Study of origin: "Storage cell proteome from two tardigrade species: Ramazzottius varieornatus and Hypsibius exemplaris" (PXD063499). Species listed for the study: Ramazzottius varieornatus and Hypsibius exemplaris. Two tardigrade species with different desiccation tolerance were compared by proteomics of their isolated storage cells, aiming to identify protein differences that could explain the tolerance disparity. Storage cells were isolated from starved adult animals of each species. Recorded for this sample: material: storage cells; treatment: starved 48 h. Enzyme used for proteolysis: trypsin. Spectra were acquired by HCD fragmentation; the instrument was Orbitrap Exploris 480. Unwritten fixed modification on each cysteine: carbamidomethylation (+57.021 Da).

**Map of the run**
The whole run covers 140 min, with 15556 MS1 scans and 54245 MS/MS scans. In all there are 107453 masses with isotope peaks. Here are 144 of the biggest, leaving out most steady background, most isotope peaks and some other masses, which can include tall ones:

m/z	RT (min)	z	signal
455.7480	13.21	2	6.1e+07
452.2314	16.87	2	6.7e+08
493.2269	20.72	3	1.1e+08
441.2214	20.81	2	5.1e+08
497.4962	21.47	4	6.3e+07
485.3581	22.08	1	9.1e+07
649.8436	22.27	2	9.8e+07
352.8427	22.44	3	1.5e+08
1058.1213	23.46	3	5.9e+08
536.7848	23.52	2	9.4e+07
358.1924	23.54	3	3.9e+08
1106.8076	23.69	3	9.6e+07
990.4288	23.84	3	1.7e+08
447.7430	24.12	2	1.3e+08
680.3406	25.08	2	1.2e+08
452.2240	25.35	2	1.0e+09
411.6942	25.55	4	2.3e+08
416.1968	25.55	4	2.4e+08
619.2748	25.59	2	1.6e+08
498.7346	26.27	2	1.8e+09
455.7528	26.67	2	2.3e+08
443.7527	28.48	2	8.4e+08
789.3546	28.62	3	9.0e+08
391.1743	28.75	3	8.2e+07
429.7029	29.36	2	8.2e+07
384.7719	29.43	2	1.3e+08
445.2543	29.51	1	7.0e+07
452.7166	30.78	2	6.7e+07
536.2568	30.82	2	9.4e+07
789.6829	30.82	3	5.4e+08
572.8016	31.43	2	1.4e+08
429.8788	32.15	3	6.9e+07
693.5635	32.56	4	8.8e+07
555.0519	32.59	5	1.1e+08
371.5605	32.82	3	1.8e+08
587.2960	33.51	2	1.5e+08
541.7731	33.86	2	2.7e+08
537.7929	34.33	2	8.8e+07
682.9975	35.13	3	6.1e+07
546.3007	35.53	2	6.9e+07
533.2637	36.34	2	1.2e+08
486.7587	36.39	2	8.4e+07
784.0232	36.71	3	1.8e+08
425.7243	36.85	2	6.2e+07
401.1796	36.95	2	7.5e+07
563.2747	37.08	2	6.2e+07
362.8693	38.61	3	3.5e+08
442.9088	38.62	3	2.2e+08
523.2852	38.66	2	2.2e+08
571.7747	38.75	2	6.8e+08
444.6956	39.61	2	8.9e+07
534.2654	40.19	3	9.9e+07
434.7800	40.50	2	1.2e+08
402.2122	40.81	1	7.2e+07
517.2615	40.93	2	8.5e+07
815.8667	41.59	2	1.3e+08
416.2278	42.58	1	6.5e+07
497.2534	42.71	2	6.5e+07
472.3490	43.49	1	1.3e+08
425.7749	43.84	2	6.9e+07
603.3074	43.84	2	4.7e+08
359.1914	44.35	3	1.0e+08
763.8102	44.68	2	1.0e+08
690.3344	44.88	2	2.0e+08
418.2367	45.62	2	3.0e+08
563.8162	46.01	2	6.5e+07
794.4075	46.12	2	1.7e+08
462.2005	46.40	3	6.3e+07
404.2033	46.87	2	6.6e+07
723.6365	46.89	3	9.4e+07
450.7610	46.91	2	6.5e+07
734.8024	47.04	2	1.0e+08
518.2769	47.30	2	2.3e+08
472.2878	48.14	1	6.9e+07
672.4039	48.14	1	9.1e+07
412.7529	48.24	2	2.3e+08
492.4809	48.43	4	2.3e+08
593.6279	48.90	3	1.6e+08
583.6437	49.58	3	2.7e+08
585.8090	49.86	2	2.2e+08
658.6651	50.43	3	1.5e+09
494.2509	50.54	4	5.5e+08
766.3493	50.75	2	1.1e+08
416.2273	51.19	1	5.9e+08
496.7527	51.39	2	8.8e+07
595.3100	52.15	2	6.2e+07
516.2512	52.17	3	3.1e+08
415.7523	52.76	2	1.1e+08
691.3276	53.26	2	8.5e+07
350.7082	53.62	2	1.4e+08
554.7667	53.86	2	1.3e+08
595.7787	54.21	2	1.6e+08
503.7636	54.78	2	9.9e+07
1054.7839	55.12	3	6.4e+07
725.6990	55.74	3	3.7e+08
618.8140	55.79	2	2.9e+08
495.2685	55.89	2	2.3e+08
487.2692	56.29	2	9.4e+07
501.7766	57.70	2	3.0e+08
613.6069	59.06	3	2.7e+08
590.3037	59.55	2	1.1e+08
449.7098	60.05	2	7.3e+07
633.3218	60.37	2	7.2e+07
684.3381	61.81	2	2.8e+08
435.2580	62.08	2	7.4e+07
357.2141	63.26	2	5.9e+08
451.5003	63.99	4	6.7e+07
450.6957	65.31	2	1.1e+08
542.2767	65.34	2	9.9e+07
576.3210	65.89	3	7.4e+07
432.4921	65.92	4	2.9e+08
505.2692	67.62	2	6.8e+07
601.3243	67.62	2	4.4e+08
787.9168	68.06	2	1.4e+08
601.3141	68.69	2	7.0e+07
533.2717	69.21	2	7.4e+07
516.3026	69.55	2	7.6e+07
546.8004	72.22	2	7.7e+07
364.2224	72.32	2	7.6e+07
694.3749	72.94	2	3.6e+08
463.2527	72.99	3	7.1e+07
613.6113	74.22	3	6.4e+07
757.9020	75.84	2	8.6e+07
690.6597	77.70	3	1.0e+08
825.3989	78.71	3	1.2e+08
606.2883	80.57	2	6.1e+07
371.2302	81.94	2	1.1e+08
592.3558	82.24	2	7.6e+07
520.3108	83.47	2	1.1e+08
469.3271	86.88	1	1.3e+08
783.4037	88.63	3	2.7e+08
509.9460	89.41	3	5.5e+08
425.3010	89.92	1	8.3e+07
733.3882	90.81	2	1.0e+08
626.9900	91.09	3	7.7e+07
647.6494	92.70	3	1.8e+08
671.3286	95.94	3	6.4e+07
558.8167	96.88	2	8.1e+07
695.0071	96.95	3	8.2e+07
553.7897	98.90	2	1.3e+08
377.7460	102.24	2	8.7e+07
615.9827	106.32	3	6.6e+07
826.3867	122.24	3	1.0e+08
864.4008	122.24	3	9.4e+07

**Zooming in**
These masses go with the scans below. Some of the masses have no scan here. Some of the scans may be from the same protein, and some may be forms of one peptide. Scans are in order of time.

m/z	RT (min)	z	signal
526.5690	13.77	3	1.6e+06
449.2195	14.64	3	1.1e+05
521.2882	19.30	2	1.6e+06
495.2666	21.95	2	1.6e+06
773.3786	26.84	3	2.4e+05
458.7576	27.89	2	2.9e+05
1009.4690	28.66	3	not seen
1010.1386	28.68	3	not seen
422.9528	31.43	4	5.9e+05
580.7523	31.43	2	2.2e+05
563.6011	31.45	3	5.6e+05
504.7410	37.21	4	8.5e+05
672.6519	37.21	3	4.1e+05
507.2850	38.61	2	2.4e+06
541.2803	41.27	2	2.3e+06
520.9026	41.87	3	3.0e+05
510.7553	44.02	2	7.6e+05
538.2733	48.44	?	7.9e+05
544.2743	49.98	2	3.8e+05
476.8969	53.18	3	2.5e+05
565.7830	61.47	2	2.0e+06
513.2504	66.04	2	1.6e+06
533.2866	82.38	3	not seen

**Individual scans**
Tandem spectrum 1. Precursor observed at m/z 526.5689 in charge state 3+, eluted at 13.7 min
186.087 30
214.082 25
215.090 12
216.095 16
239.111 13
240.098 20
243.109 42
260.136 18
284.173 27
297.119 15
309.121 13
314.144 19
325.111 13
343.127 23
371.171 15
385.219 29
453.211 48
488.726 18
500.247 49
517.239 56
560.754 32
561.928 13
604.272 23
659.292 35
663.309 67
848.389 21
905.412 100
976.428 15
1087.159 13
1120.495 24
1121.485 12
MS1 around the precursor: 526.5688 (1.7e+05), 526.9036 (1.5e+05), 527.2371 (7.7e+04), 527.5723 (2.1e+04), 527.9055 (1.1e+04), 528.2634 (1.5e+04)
Assignments: 905.412 [y8], 663.309 [y5], 517.239 [y10++], 500.247 [y4], 453.211 [y8++], 243.109 [b3], 659.292 [y13-H2O++], 560.754 [y11++], 186.087 [GQ internal], 385.219 [y3], 284.173 [y2], 1120.495 [y11], 604.272 [y12++], 848.389 [y7], 314.144 [GQQ internal], 488.726 [y9++], 371.171 [b4]
Call: GGQQSSGAGGQYDTHK [high, 99%]

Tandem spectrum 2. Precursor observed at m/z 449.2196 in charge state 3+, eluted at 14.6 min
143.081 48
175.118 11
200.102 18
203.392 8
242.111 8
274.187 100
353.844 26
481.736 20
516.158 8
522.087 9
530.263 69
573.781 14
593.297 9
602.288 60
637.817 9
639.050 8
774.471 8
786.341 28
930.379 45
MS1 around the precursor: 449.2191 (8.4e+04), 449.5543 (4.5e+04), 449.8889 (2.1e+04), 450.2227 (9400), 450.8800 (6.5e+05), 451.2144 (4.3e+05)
Assignments: 274.187 [y2], 530.263 [y10++], 602.288 [y12++], 143.081 [b2], 481.736 [y9++], 200.102 [b3], 573.781 [y11++], 175.118 [y1], 242.111 [GSP internal]
Call: AAGSPSGESGRDVR [high, 99%]

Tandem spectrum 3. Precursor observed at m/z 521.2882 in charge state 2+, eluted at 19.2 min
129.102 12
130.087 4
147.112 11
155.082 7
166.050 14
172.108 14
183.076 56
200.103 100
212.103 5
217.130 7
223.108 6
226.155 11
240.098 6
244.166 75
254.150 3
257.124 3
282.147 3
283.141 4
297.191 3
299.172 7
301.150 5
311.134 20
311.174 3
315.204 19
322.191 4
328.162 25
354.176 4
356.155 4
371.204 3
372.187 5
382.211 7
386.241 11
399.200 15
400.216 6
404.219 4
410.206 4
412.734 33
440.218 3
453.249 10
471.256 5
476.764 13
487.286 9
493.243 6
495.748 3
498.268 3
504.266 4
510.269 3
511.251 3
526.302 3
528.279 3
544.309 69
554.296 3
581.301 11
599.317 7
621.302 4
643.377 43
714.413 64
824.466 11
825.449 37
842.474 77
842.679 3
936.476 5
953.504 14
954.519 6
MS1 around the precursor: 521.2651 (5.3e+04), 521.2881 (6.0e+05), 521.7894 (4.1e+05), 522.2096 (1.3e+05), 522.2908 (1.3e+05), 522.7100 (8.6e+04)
Assignments: 200.103 [b2], 842.474 [y9], 244.166 [y2], 544.309 [y6], 714.413 [y8], 183.076 [b2-NH3], 643.377 [y7], 825.449 [y9-NH3], 412.734 [y9-H2O++], 328.162 [b3], 311.134 [b3-NH3], 315.204 [y3], 399.200 [b4], 172.108 [a2], 953.504 [y10-NH3], 476.764 [y10-H2O++], 129.102 [y1-H2O], 147.112 [y1], 386.241 [y4], 226.155 [y2-H2O], 824.466 [y9-H2O], 487.286 [y5], 299.172 [QAV internal], 301.150 [GTAA internal], 322.191 [y7++], 130.087 [y1-NH3], 371.204 [a4], 297.191 [y3-H2O], 498.268 [b5], 526.302 [y6-H2O], 257.124 [QQ internal]
Call: AQQAVGTAAPK [high, 99%]

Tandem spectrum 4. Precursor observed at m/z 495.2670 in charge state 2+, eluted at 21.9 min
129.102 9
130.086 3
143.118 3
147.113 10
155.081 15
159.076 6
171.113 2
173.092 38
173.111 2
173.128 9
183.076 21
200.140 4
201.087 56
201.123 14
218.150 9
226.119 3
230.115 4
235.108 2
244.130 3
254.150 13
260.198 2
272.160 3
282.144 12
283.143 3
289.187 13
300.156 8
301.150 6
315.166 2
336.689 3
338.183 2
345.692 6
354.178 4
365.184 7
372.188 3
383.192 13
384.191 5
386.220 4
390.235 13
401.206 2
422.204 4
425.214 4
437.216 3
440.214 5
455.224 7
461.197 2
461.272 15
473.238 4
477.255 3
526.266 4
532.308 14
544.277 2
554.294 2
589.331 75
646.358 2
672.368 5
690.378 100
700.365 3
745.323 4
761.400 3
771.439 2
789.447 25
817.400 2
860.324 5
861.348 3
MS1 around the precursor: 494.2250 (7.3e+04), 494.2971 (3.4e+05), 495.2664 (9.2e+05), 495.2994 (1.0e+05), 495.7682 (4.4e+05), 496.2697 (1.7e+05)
Assignments: 690.378 [y8], 589.331 [y7], 201.087 [b2], 173.092 [a2], 789.447 [y9], 183.076 [b2-H2O], 461.272 [y5], 532.308 [y6], 201.123 [y2-NH3], 289.187 [y3], 390.235 [y4], 383.192 [b4-H2O], 282.144 [b3-H2O], 147.113 [y1], 218.150 [y2], 129.102 [y1-H2O], 300.156 [b3], 159.076 [TG internal], 345.692 [y8++], 301.150 [TGAA internal], 672.368 [y8-H2O], 440.214 [b5-H2O], 386.220 [y9-H2O++], 230.115 [TGA internal], 200.140 [y2-H2O], 143.118 [AV-CO internal], 130.086 [y1-NH3], 244.130 [AAT internal], 226.119 [AAT-H2O internal], 336.689 [y8-H2O++], 272.160 [a3], 771.439 [y9-H2O], 171.113 [AV internal], 315.166 [AATA internal], 401.206 [b4]
Call: EAVTGAATAAK [high, 99%]

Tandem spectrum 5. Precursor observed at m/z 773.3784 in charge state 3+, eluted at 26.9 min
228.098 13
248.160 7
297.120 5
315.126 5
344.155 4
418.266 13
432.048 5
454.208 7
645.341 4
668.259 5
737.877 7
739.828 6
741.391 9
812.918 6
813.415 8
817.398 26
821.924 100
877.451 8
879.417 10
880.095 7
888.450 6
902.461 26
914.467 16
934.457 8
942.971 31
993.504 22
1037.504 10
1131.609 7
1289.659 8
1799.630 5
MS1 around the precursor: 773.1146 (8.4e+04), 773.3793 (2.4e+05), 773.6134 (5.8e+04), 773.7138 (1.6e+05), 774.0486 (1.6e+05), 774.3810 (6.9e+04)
Assignments: 821.924 [y17++], 942.971 [y20++], 902.461 [y9], 993.504 [y21++], 914.467 [y19++], 418.266 [y4], 228.098 [b3-H2O], 1289.659 [y13], 877.451 [y18-NH3++], 934.457 [y20-NH3++], 813.415 [y17-NH3++], 1131.609 [y11], 737.877 [y15++], 812.918 [y17-H2O++], 315.126 [b4-H2O], 344.155 [TGGQ internal], 645.341 [y13++]
Call: GTSSTGGQPAGQGTTKPTGNDTGLK [fairly high, 90%]

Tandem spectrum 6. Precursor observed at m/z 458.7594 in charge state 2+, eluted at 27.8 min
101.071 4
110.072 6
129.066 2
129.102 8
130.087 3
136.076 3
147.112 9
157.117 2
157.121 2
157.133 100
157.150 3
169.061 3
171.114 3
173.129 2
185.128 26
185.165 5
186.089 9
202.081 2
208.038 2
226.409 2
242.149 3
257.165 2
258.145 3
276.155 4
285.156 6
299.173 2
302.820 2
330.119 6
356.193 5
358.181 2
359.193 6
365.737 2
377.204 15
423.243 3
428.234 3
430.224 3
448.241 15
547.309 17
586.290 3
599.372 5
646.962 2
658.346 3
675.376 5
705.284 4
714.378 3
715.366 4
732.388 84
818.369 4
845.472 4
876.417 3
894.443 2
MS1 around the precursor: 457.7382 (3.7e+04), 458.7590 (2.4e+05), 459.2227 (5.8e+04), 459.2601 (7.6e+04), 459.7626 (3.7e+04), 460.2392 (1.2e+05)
Assignments: 157.133 [a2], 732.388 [y7], 185.128 [b2], 547.309 [y5], 377.204 [y3], 448.241 [y4], 147.112 [y1], 186.089 [GQ internal], 129.102 [y1-H2O], 285.156 [GQV internal], 359.193 [y3-H2O], 356.193 [GQVA internal], 276.155 [y2], 101.071 [Imm-Q], 845.472 [y8], 715.366 [y7-NH3], 430.224 [y4-H2O], 171.114 [LG internal], 258.145 [y2-H2O], 714.378 [y7-H2O], 423.243 [y8++], 130.087 [y1-NH3], 658.346 [y6-NH3], 242.149 [b3], 358.181 [y7-NH3++], 299.173 [LGQ internal]
Call: ALGQVATEK [low, 50%]; or AIGQVATEK [low, 50%]

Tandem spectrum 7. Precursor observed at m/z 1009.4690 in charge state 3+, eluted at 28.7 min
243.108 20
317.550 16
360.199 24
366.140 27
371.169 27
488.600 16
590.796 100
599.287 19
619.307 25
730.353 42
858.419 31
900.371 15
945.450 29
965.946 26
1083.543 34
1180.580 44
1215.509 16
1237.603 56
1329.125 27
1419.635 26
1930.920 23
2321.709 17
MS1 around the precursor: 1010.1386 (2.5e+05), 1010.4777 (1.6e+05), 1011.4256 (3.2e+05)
Assignments: 590.796 [y11++], 1237.603 [y12], 1180.580 [y11], 730.353 [y7], 1083.543 [y10], 858.419 [y8], 371.169 [b4], 1419.635 [b16], 619.307 [y12++], 360.199 [y3], 243.108 [b3], 599.287 [y5-NH3]
Call: QGGQPGGQGGPQGGQQGGQQGPPQQGGQQGQR [fairly high, 90%]

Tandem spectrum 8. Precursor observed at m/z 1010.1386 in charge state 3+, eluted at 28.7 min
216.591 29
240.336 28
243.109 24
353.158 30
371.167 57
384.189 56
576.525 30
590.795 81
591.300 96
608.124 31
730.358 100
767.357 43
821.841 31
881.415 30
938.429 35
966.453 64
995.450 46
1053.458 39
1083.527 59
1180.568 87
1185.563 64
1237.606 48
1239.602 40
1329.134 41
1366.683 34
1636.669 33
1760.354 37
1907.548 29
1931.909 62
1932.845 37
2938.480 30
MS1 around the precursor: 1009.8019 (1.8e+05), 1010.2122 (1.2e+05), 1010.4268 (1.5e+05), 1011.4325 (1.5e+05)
Assignments: 730.358 [y7], 591.300 [y11++ isotope], 590.795 [y11++], 1083.527 [y10], 371.167 [b4], 1237.606 [y12], 353.158 [b4-H2O], 243.109 [b3]
Call: QGGQPGGQGGPQGGQQGGQQGPPQQGGQQGQR via the M+2 peak [low, 60%]

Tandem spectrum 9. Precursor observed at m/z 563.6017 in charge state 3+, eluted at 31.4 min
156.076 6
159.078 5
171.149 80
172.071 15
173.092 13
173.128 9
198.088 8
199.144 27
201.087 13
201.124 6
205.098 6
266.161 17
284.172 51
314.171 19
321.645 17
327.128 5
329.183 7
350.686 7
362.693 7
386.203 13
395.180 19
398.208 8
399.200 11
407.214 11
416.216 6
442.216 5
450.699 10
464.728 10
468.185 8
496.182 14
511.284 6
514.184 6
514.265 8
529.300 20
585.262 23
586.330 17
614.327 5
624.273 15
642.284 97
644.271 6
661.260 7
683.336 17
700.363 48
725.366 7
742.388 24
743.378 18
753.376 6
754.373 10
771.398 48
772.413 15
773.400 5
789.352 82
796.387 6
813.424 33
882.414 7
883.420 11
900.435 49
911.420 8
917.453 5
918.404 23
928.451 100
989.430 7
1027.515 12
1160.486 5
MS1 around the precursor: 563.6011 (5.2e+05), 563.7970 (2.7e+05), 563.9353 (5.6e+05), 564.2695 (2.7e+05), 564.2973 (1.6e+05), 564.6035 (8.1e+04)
Assignments: 642.284 [y6], 789.352 [y7], 284.172 [y2], 900.435 [b9], 700.363 [b7], 771.398 [b8], 585.262 [y5], 918.404 [y8], 529.300 [b5], 395.180 [y7++], 683.336 [b7-NH3], 266.161 [y2-H2O], 321.645 [y6++], 624.273 [y6-H2O], 172.071 [GN internal], 201.087 [AE internal], 386.203 [b8++], 173.092 [AE-CO internal], 883.420 [b9-NH3], 399.200 [y3], 450.699 [y8-H2O++], 754.373 [b8-NH3], 173.128 [SI-CO internal], 398.208 [b4-H2O], 329.183 [b3], 350.686 [b7++], 989.430 [y9], 416.216 [b4], 201.124 [SI internal], 205.098 [FG internal], 511.284 [b5-H2O], 442.216 [b9-NH3++], 1160.486 [y11]
Call: KAESIGNAEFGGEDHK [high, 99%]

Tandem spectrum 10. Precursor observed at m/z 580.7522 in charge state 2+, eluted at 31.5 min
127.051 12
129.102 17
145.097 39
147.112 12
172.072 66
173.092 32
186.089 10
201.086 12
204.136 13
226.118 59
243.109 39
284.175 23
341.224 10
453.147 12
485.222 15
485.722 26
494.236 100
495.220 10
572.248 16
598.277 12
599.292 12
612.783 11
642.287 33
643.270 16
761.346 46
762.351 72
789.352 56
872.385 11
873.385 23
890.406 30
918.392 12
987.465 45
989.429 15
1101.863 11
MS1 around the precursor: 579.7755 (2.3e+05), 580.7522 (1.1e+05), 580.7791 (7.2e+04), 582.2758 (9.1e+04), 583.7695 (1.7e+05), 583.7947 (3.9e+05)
Against scan 9, this peptide measures about 528.29 Da lighter. The two peak together, so the shorter may have broken off the longer in the ion source. Shared peaks include that scan's y2, y6, y7, y8 and y9. Moved by the same mass: scan 9's b7 to 172.072 (b2 here), b8 to 243.109 (b3 here).
Assignments: 172.072 [b2], 789.352 [y7], 243.109 [b3], 642.287 [y6], 284.175 [y2], 129.102 [y1-H2O], 572.248 [p-NH3++], 989.429 [y9], 147.112 [y1], 918.392 [y8], 495.220 [y9++]
Call: GNAEFGGEDHK [high, 99%]

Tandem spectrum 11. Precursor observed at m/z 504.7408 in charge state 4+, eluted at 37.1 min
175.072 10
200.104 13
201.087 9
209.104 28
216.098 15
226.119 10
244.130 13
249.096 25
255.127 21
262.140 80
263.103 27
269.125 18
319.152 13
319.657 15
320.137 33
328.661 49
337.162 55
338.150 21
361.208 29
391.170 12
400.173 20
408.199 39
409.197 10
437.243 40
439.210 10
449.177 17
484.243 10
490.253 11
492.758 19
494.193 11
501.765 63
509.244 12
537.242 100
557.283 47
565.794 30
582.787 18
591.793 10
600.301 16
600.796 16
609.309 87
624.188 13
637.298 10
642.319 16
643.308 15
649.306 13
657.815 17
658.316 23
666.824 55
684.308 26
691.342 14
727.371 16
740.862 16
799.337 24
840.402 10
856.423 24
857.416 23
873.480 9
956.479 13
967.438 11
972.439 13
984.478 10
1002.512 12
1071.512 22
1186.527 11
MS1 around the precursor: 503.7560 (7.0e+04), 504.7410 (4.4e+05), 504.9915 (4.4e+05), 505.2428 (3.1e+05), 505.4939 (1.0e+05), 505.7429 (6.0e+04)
Assignments: 537.242 [b5], 609.309 [y10++], 262.140 [y2], 501.765 [y8++], 666.824 [y11++], 337.162 [b3], 557.283 [y9-NH3++], 437.243 [y7++], 408.199 [b4], 320.137 [b3-NH3], 565.794 [y9++], 361.208 [y3], 209.104 [HA internal], 263.103 [FD internal], 684.308 [b6], 799.337 [b7], 658.316 [y11-NH3++], 400.173 [b7++], 492.758 [y8-H2O++], 269.125 [b5++], 657.815 [y11-H2O++], 600.796 [y10-NH3++], 600.301 [y10-H2O++], 216.098 [SQ internal], 200.104 [b2], 244.130 [y2-H2O], 319.152 [b3-H2O], 509.244 [a5], 391.170 [b4-NH3], 490.253 [y4], 840.402 [y14++], 873.480 [y7], 201.087 [AE internal]
Call: AQHAEFDSQEQRVEVDK [high, 99%]

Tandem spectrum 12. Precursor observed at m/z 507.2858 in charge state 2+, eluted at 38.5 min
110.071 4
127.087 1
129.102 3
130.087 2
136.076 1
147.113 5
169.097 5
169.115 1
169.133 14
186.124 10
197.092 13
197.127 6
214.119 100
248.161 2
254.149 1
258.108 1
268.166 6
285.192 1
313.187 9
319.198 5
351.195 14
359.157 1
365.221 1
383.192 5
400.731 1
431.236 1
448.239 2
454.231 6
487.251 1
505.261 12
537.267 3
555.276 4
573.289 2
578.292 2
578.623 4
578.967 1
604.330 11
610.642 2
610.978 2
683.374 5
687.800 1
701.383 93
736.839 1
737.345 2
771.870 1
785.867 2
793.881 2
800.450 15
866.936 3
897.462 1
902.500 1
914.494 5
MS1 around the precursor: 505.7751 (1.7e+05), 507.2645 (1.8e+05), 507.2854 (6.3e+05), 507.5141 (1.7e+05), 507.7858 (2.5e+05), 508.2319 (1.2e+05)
Assignments: 214.119 [b2], 701.383 [y7], 800.450 [y8], 351.195 [y7++], 169.133 [VP-CO internal], 197.092 [b2-NH3], 505.261 [y5], 604.330 [y6], 186.124 [a2], 313.187 [b3], 197.127 [VP internal], 454.231 [PVGEA internal], 383.192 [PVGE internal], 683.374 [y7-H2O], 319.198 [y3], 914.494 [y9], 147.113 [y1], 555.276 [PVGEAT internal], 129.102 [y1-H2O], 130.087 [y1-NH3], 248.161 [y2], 448.239 [y4], 285.192 [a3], 400.731 [y8++], 359.157 [GEAT internal], 254.149 [PVG internal], 897.462 [y9-NH3], 258.108 [GEA internal], 487.251 [y5-H2O]
Call: VNVPVGEATK [high, 99%]

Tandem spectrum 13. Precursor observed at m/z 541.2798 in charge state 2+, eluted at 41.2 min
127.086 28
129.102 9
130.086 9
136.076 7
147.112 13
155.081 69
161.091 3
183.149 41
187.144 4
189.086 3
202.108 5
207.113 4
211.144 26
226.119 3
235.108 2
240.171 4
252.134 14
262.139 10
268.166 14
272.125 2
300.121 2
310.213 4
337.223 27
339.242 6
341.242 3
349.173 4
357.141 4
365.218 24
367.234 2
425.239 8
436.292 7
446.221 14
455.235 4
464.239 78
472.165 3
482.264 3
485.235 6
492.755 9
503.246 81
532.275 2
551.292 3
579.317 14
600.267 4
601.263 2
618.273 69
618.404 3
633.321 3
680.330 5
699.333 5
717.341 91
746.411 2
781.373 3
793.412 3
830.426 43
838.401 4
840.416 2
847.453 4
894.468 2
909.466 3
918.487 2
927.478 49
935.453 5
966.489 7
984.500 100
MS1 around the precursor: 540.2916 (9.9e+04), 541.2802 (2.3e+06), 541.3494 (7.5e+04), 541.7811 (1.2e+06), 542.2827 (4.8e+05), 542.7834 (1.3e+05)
Assignments: 984.500 [y10], 717.341 [y7], 503.246 [y5], 464.239 [y9++], 155.081 [b2], 618.273 [y6], 927.478 [y9], 830.426 [y8], 183.149 [PL-CO internal], 127.086 [a2], 337.223 [a4], 211.144 [PL internal], 365.218 [b4], 252.134 [b3], 446.221 [y4], 268.166 [GPL internal], 579.317 [b6], 147.112 [y1], 262.139 [y2], 492.755 [y10++], 129.102 [y1-H2O], 130.086 [y1-NH3], 425.239 [PLVD internal], 966.489 [y10-H2O], 485.235 [y5-H2O], 699.333 [y7-H2O], 935.453 [b10], 600.267 [y6-H2O], 357.141 [DGPS internal], 310.213 [PLV internal], 349.173 [y3], 455.235 [y9-H2O++], 909.466 [y9-H2O], 482.264 [PLVDG internal], 367.234 [GPLV internal], 532.275 [p-H2O++], 300.121 [PSD internal], 272.125 [VDG internal]
Call: PGPLVDGPSDK [high, 99%]

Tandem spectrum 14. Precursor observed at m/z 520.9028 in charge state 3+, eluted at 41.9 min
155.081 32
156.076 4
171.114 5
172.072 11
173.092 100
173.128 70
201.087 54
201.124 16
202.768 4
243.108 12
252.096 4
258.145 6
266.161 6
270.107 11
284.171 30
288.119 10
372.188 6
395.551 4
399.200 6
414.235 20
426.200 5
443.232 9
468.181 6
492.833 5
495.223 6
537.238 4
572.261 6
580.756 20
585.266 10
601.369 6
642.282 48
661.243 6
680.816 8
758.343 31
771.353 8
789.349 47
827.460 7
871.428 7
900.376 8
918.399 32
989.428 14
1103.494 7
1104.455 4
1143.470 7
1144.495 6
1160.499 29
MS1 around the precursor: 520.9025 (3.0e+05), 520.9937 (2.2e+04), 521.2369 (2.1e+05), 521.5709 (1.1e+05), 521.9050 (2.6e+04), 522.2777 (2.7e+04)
Against scan 9, the neutral mass is about 128.10 Da lighter. The peaks in common include that scan's y2, y3, y5, y6, y7, y8, y9 and y11. Moved by the same mass: scan 9's b3 to 201.087 (b2 here), b4 to 288.119 (b3 here), b7 to 572.261 (b6 here).
Assignments: 173.092 [a2], 173.128 [SI-CO internal], 201.087 [b2], 642.282 [y6], 789.349 [y7], 918.399 [y8], 284.171 [y2], 1160.499 [y11], 580.756 [y11++], 201.124 [SI internal], 989.428 [y9], 243.108 [GNA internal], 270.107 [b3-H2O], 172.072 [GN internal], 585.266 [y5], 288.119 [b3], 771.353 [y7-H2O], 900.376 [y8-H2O], 680.816 [y13++], 1143.470 [y11-NH3], 1103.494 [y10], 399.200 [y3], 495.223 [y9++], 266.161 [y2-H2O], 572.261 [b6], 258.145 [SIG internal], 372.188 [SIGN internal], 1144.495 [b12-H2O], 171.114 [IG internal]
Call: AESIGNAEFGGEDHK [high, 99%]

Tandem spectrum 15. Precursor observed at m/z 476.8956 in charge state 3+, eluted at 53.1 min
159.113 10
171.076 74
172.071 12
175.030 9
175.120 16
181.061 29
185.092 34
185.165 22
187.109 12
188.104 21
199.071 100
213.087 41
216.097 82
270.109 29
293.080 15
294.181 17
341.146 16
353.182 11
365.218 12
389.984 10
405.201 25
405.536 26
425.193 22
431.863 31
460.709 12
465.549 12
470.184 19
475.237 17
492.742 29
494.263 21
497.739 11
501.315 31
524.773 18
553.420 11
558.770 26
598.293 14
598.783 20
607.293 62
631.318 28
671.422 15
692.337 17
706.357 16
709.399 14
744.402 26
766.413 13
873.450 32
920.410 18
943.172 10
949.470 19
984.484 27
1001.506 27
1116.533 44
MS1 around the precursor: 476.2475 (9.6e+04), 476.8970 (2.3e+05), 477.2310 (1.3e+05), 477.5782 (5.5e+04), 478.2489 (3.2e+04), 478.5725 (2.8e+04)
Assignments: 199.071 [b2-NH3], 216.097 [b2], 607.293 [y10++], 1116.533 [y9], 213.087 [PD internal], 185.092 [PD-CO internal], 873.450 [y7], 492.742 [y8-NH3++], 631.318 [y5], 984.484 [y8-NH3], 1001.506 [y8], 405.536 [y10+++ isotope], 744.402 [y6], 558.770 [y9++], 405.201 [y10+++], 494.263 [y4], 188.104 [a2], 598.783 [y10-NH3++], 294.181 [y2], 341.146 [PDQ internal], 598.293 [y10-H2O++], 365.218 [y3]
Call: TNPDQELHEAFK [high, 99%]

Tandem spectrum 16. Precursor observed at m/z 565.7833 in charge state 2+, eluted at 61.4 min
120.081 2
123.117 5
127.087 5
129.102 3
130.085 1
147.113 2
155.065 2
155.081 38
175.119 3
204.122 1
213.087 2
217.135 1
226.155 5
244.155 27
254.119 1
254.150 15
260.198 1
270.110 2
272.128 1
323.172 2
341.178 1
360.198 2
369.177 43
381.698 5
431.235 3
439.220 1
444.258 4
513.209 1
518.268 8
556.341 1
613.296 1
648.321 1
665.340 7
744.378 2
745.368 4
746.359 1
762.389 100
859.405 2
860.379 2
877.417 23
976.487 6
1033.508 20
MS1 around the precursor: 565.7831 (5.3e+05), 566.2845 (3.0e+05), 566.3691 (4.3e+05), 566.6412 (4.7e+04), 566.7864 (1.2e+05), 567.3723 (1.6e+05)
Assignments: 762.389 [y7], 369.177 [b4], 155.081 [b2], 877.417 [y8], 1033.508 [y10], 254.150 [b3], 518.268 [y5], 665.340 [y6], 976.487 [y9], 226.155 [a3], 127.087 [a2], 381.698 [y7++], 745.368 [y7-NH3], 431.235 [y4], 175.119 [y1], 120.081 [Imm-F], 744.378 [y7-H2O], 360.198 [y3], 213.087 [DP internal], 859.405 [y8-H2O], 613.296 [b6]
Call: PGVDPFSAANR [high, 99%]

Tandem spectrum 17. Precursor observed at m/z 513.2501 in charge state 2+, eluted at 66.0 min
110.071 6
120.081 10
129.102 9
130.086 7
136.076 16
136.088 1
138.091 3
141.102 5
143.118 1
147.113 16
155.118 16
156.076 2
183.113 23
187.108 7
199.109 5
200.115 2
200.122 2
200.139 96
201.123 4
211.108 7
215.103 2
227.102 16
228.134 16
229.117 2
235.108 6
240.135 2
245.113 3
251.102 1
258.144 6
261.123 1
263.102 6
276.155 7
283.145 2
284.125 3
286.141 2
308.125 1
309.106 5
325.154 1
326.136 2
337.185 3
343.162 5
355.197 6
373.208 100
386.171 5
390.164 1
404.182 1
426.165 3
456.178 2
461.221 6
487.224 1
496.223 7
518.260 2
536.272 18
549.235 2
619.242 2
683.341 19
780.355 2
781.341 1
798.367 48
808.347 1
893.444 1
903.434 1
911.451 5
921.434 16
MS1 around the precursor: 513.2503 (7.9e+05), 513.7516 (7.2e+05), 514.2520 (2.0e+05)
Assignments: 373.208 [y3], 200.139 [a2], 798.367 [y6], 683.341 [y5], 536.272 [y4], 228.134 [b2], 136.076 [Imm-Y], 227.102 [PE internal], 147.113 [y1], 120.081 [Imm-F], 129.102 [y1-H2O], 211.108 [b2-NH3], 130.086 [y1-NH3], 276.155 [y2], 263.102 [DF internal], 355.197 [y3-H2O], 235.108 [DF-CO internal], 258.144 [y2-H2O], 911.451 [y7], 343.162 [b3], 199.109 [PE-CO internal], 201.123 [LD-CO internal], 426.165 [DFY internal], 518.260 [y4-H2O], 780.355 [y6-H2O], 326.136 [b3-NH3], 229.117 [LD internal], 261.123 [YP internal], 390.164 [YPE internal], 781.341 [y6-NH3], 893.444 [y7-H2O], 325.154 [b3-H2O]
Call: NLDFYPEK [high, 99%]

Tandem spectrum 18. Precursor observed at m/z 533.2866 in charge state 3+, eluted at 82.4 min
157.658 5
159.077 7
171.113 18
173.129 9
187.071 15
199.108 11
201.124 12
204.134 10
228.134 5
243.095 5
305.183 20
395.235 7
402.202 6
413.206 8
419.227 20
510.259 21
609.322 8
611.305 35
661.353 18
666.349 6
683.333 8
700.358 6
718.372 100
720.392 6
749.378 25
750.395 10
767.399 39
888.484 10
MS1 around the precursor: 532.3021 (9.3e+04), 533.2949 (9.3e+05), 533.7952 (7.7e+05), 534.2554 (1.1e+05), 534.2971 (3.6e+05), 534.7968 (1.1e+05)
Assignments: 718.372 [y7], 767.399 [b8], 611.305 [b6], 749.378 [b8-H2O], 510.259 [PPSID internal], 305.183 [y3], 419.227 [y4], 171.113 [a2], 661.353 [y6], 187.071 [GE internal], 201.124 [SI internal], 199.108 [b2], 204.134 [y2], 888.484 [y9], 173.129 [SI-CO internal], 413.206 [PSID internal], 609.322 [PPSIDV internal], 159.077 [TG internal], 700.358 [y7-H2O], 402.202 [y4-NH3], 228.134 [IN internal]
Call: TPPSIDVGLGEINTGK [high, 99%]

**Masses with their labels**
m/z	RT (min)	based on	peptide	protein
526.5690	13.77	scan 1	GGQQSSGAGGQYDTHK	Uncharacterized protein (A0A1D1V2M9)
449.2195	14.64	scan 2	AAGSPSGESGRDVR	Uncharacterized protein (A0A1D1V2M9)
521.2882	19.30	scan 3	AQQAVGTAAPK	Uncharacterized protein (A0A1D1V2M9)
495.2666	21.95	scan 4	EAVTGAATAAK	Uncharacterized protein (A0A1D1V2M9)
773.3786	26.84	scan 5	GTSSTGGQPAGQGTTKPTGNDTGLK	Uncharacterized protein (A0A1D1V2M9)
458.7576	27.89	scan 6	ALGQVATEK (I or L uncertain)	EF-hand domain-containing protein (A0A1D1W2W4)
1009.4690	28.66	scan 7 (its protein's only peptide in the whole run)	QGGQPGGQGGPQGGQQGGQQGPPQQGGQQGQR	Uncharacterized protein (A0A1D1W7L9) (rests on one peptide)
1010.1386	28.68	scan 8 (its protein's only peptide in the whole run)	QGGQPGGQGGPQGGQQGGQQGPPQQGGQQGQR via the M+2 peak (uncertain)	Uncharacterized protein (A0A1D1W7L9), if the peptide is right (rests on one peptide)
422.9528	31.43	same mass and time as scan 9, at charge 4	KAESIGNAEFGGEDHK	Uncharacterized protein (A0A1D1V2M9)
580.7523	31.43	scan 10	GNAEFGGEDHK	Uncharacterized protein (A0A1D1V2M9)
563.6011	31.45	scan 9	KAESIGNAEFGGEDHK	Uncharacterized protein (A0A1D1V2M9)
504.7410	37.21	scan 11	AQHAEFDSQEQRVEVDK	Uncharacterized protein (A0A1D1V2M9)
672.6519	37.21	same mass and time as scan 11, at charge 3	AQHAEFDSQEQRVEVDK	Uncharacterized protein (A0A1D1V2M9)
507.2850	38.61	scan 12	VNVPVGEATK	Uncharacterized protein (A0A1D1V2M9)
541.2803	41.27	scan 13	PGPLVDGPSDK	Uncharacterized protein (A0A1D1V2M9)
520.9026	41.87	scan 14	AESIGNAEFGGEDHK	Uncharacterized protein (A0A1D1V2M9)
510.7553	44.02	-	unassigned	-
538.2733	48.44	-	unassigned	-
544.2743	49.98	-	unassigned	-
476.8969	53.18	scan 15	TNPDQELHEAFK	EF-hand domain-containing protein (A0A1D1W2W4)
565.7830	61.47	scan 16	PGVDPFSAANR	Uncharacterized protein (A0A1D1V2M9)
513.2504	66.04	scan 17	NLDFYPEK	Uncharacterized protein (A0A1D1V2M9)
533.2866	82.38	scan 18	TPPSIDVGLGEINTGK	Uncharacterized protein (A0A1D1V2M9)

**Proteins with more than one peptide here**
- Scans 1, 2, 3, 4, 5, 9, 10, 11, 12, 13, 14, 16, 17 and 18: 14 peptides of Uncharacterized protein (RvY_07570-1, A0A1D1V2M9). These scans cover residues 33-46, 53-62, 149-167, 170-185, 207-217, 276-300, 319-334, 371-386, 392-408, 425-435 and 448-458 of its 462 residues.
- Scans 6 and 15: 2 peptides of EF-hand domain-containing protein (RvY_17574-1, A0A1D1W2W4). These scans cover residues 13-21 and 52-63 of its 121 residues.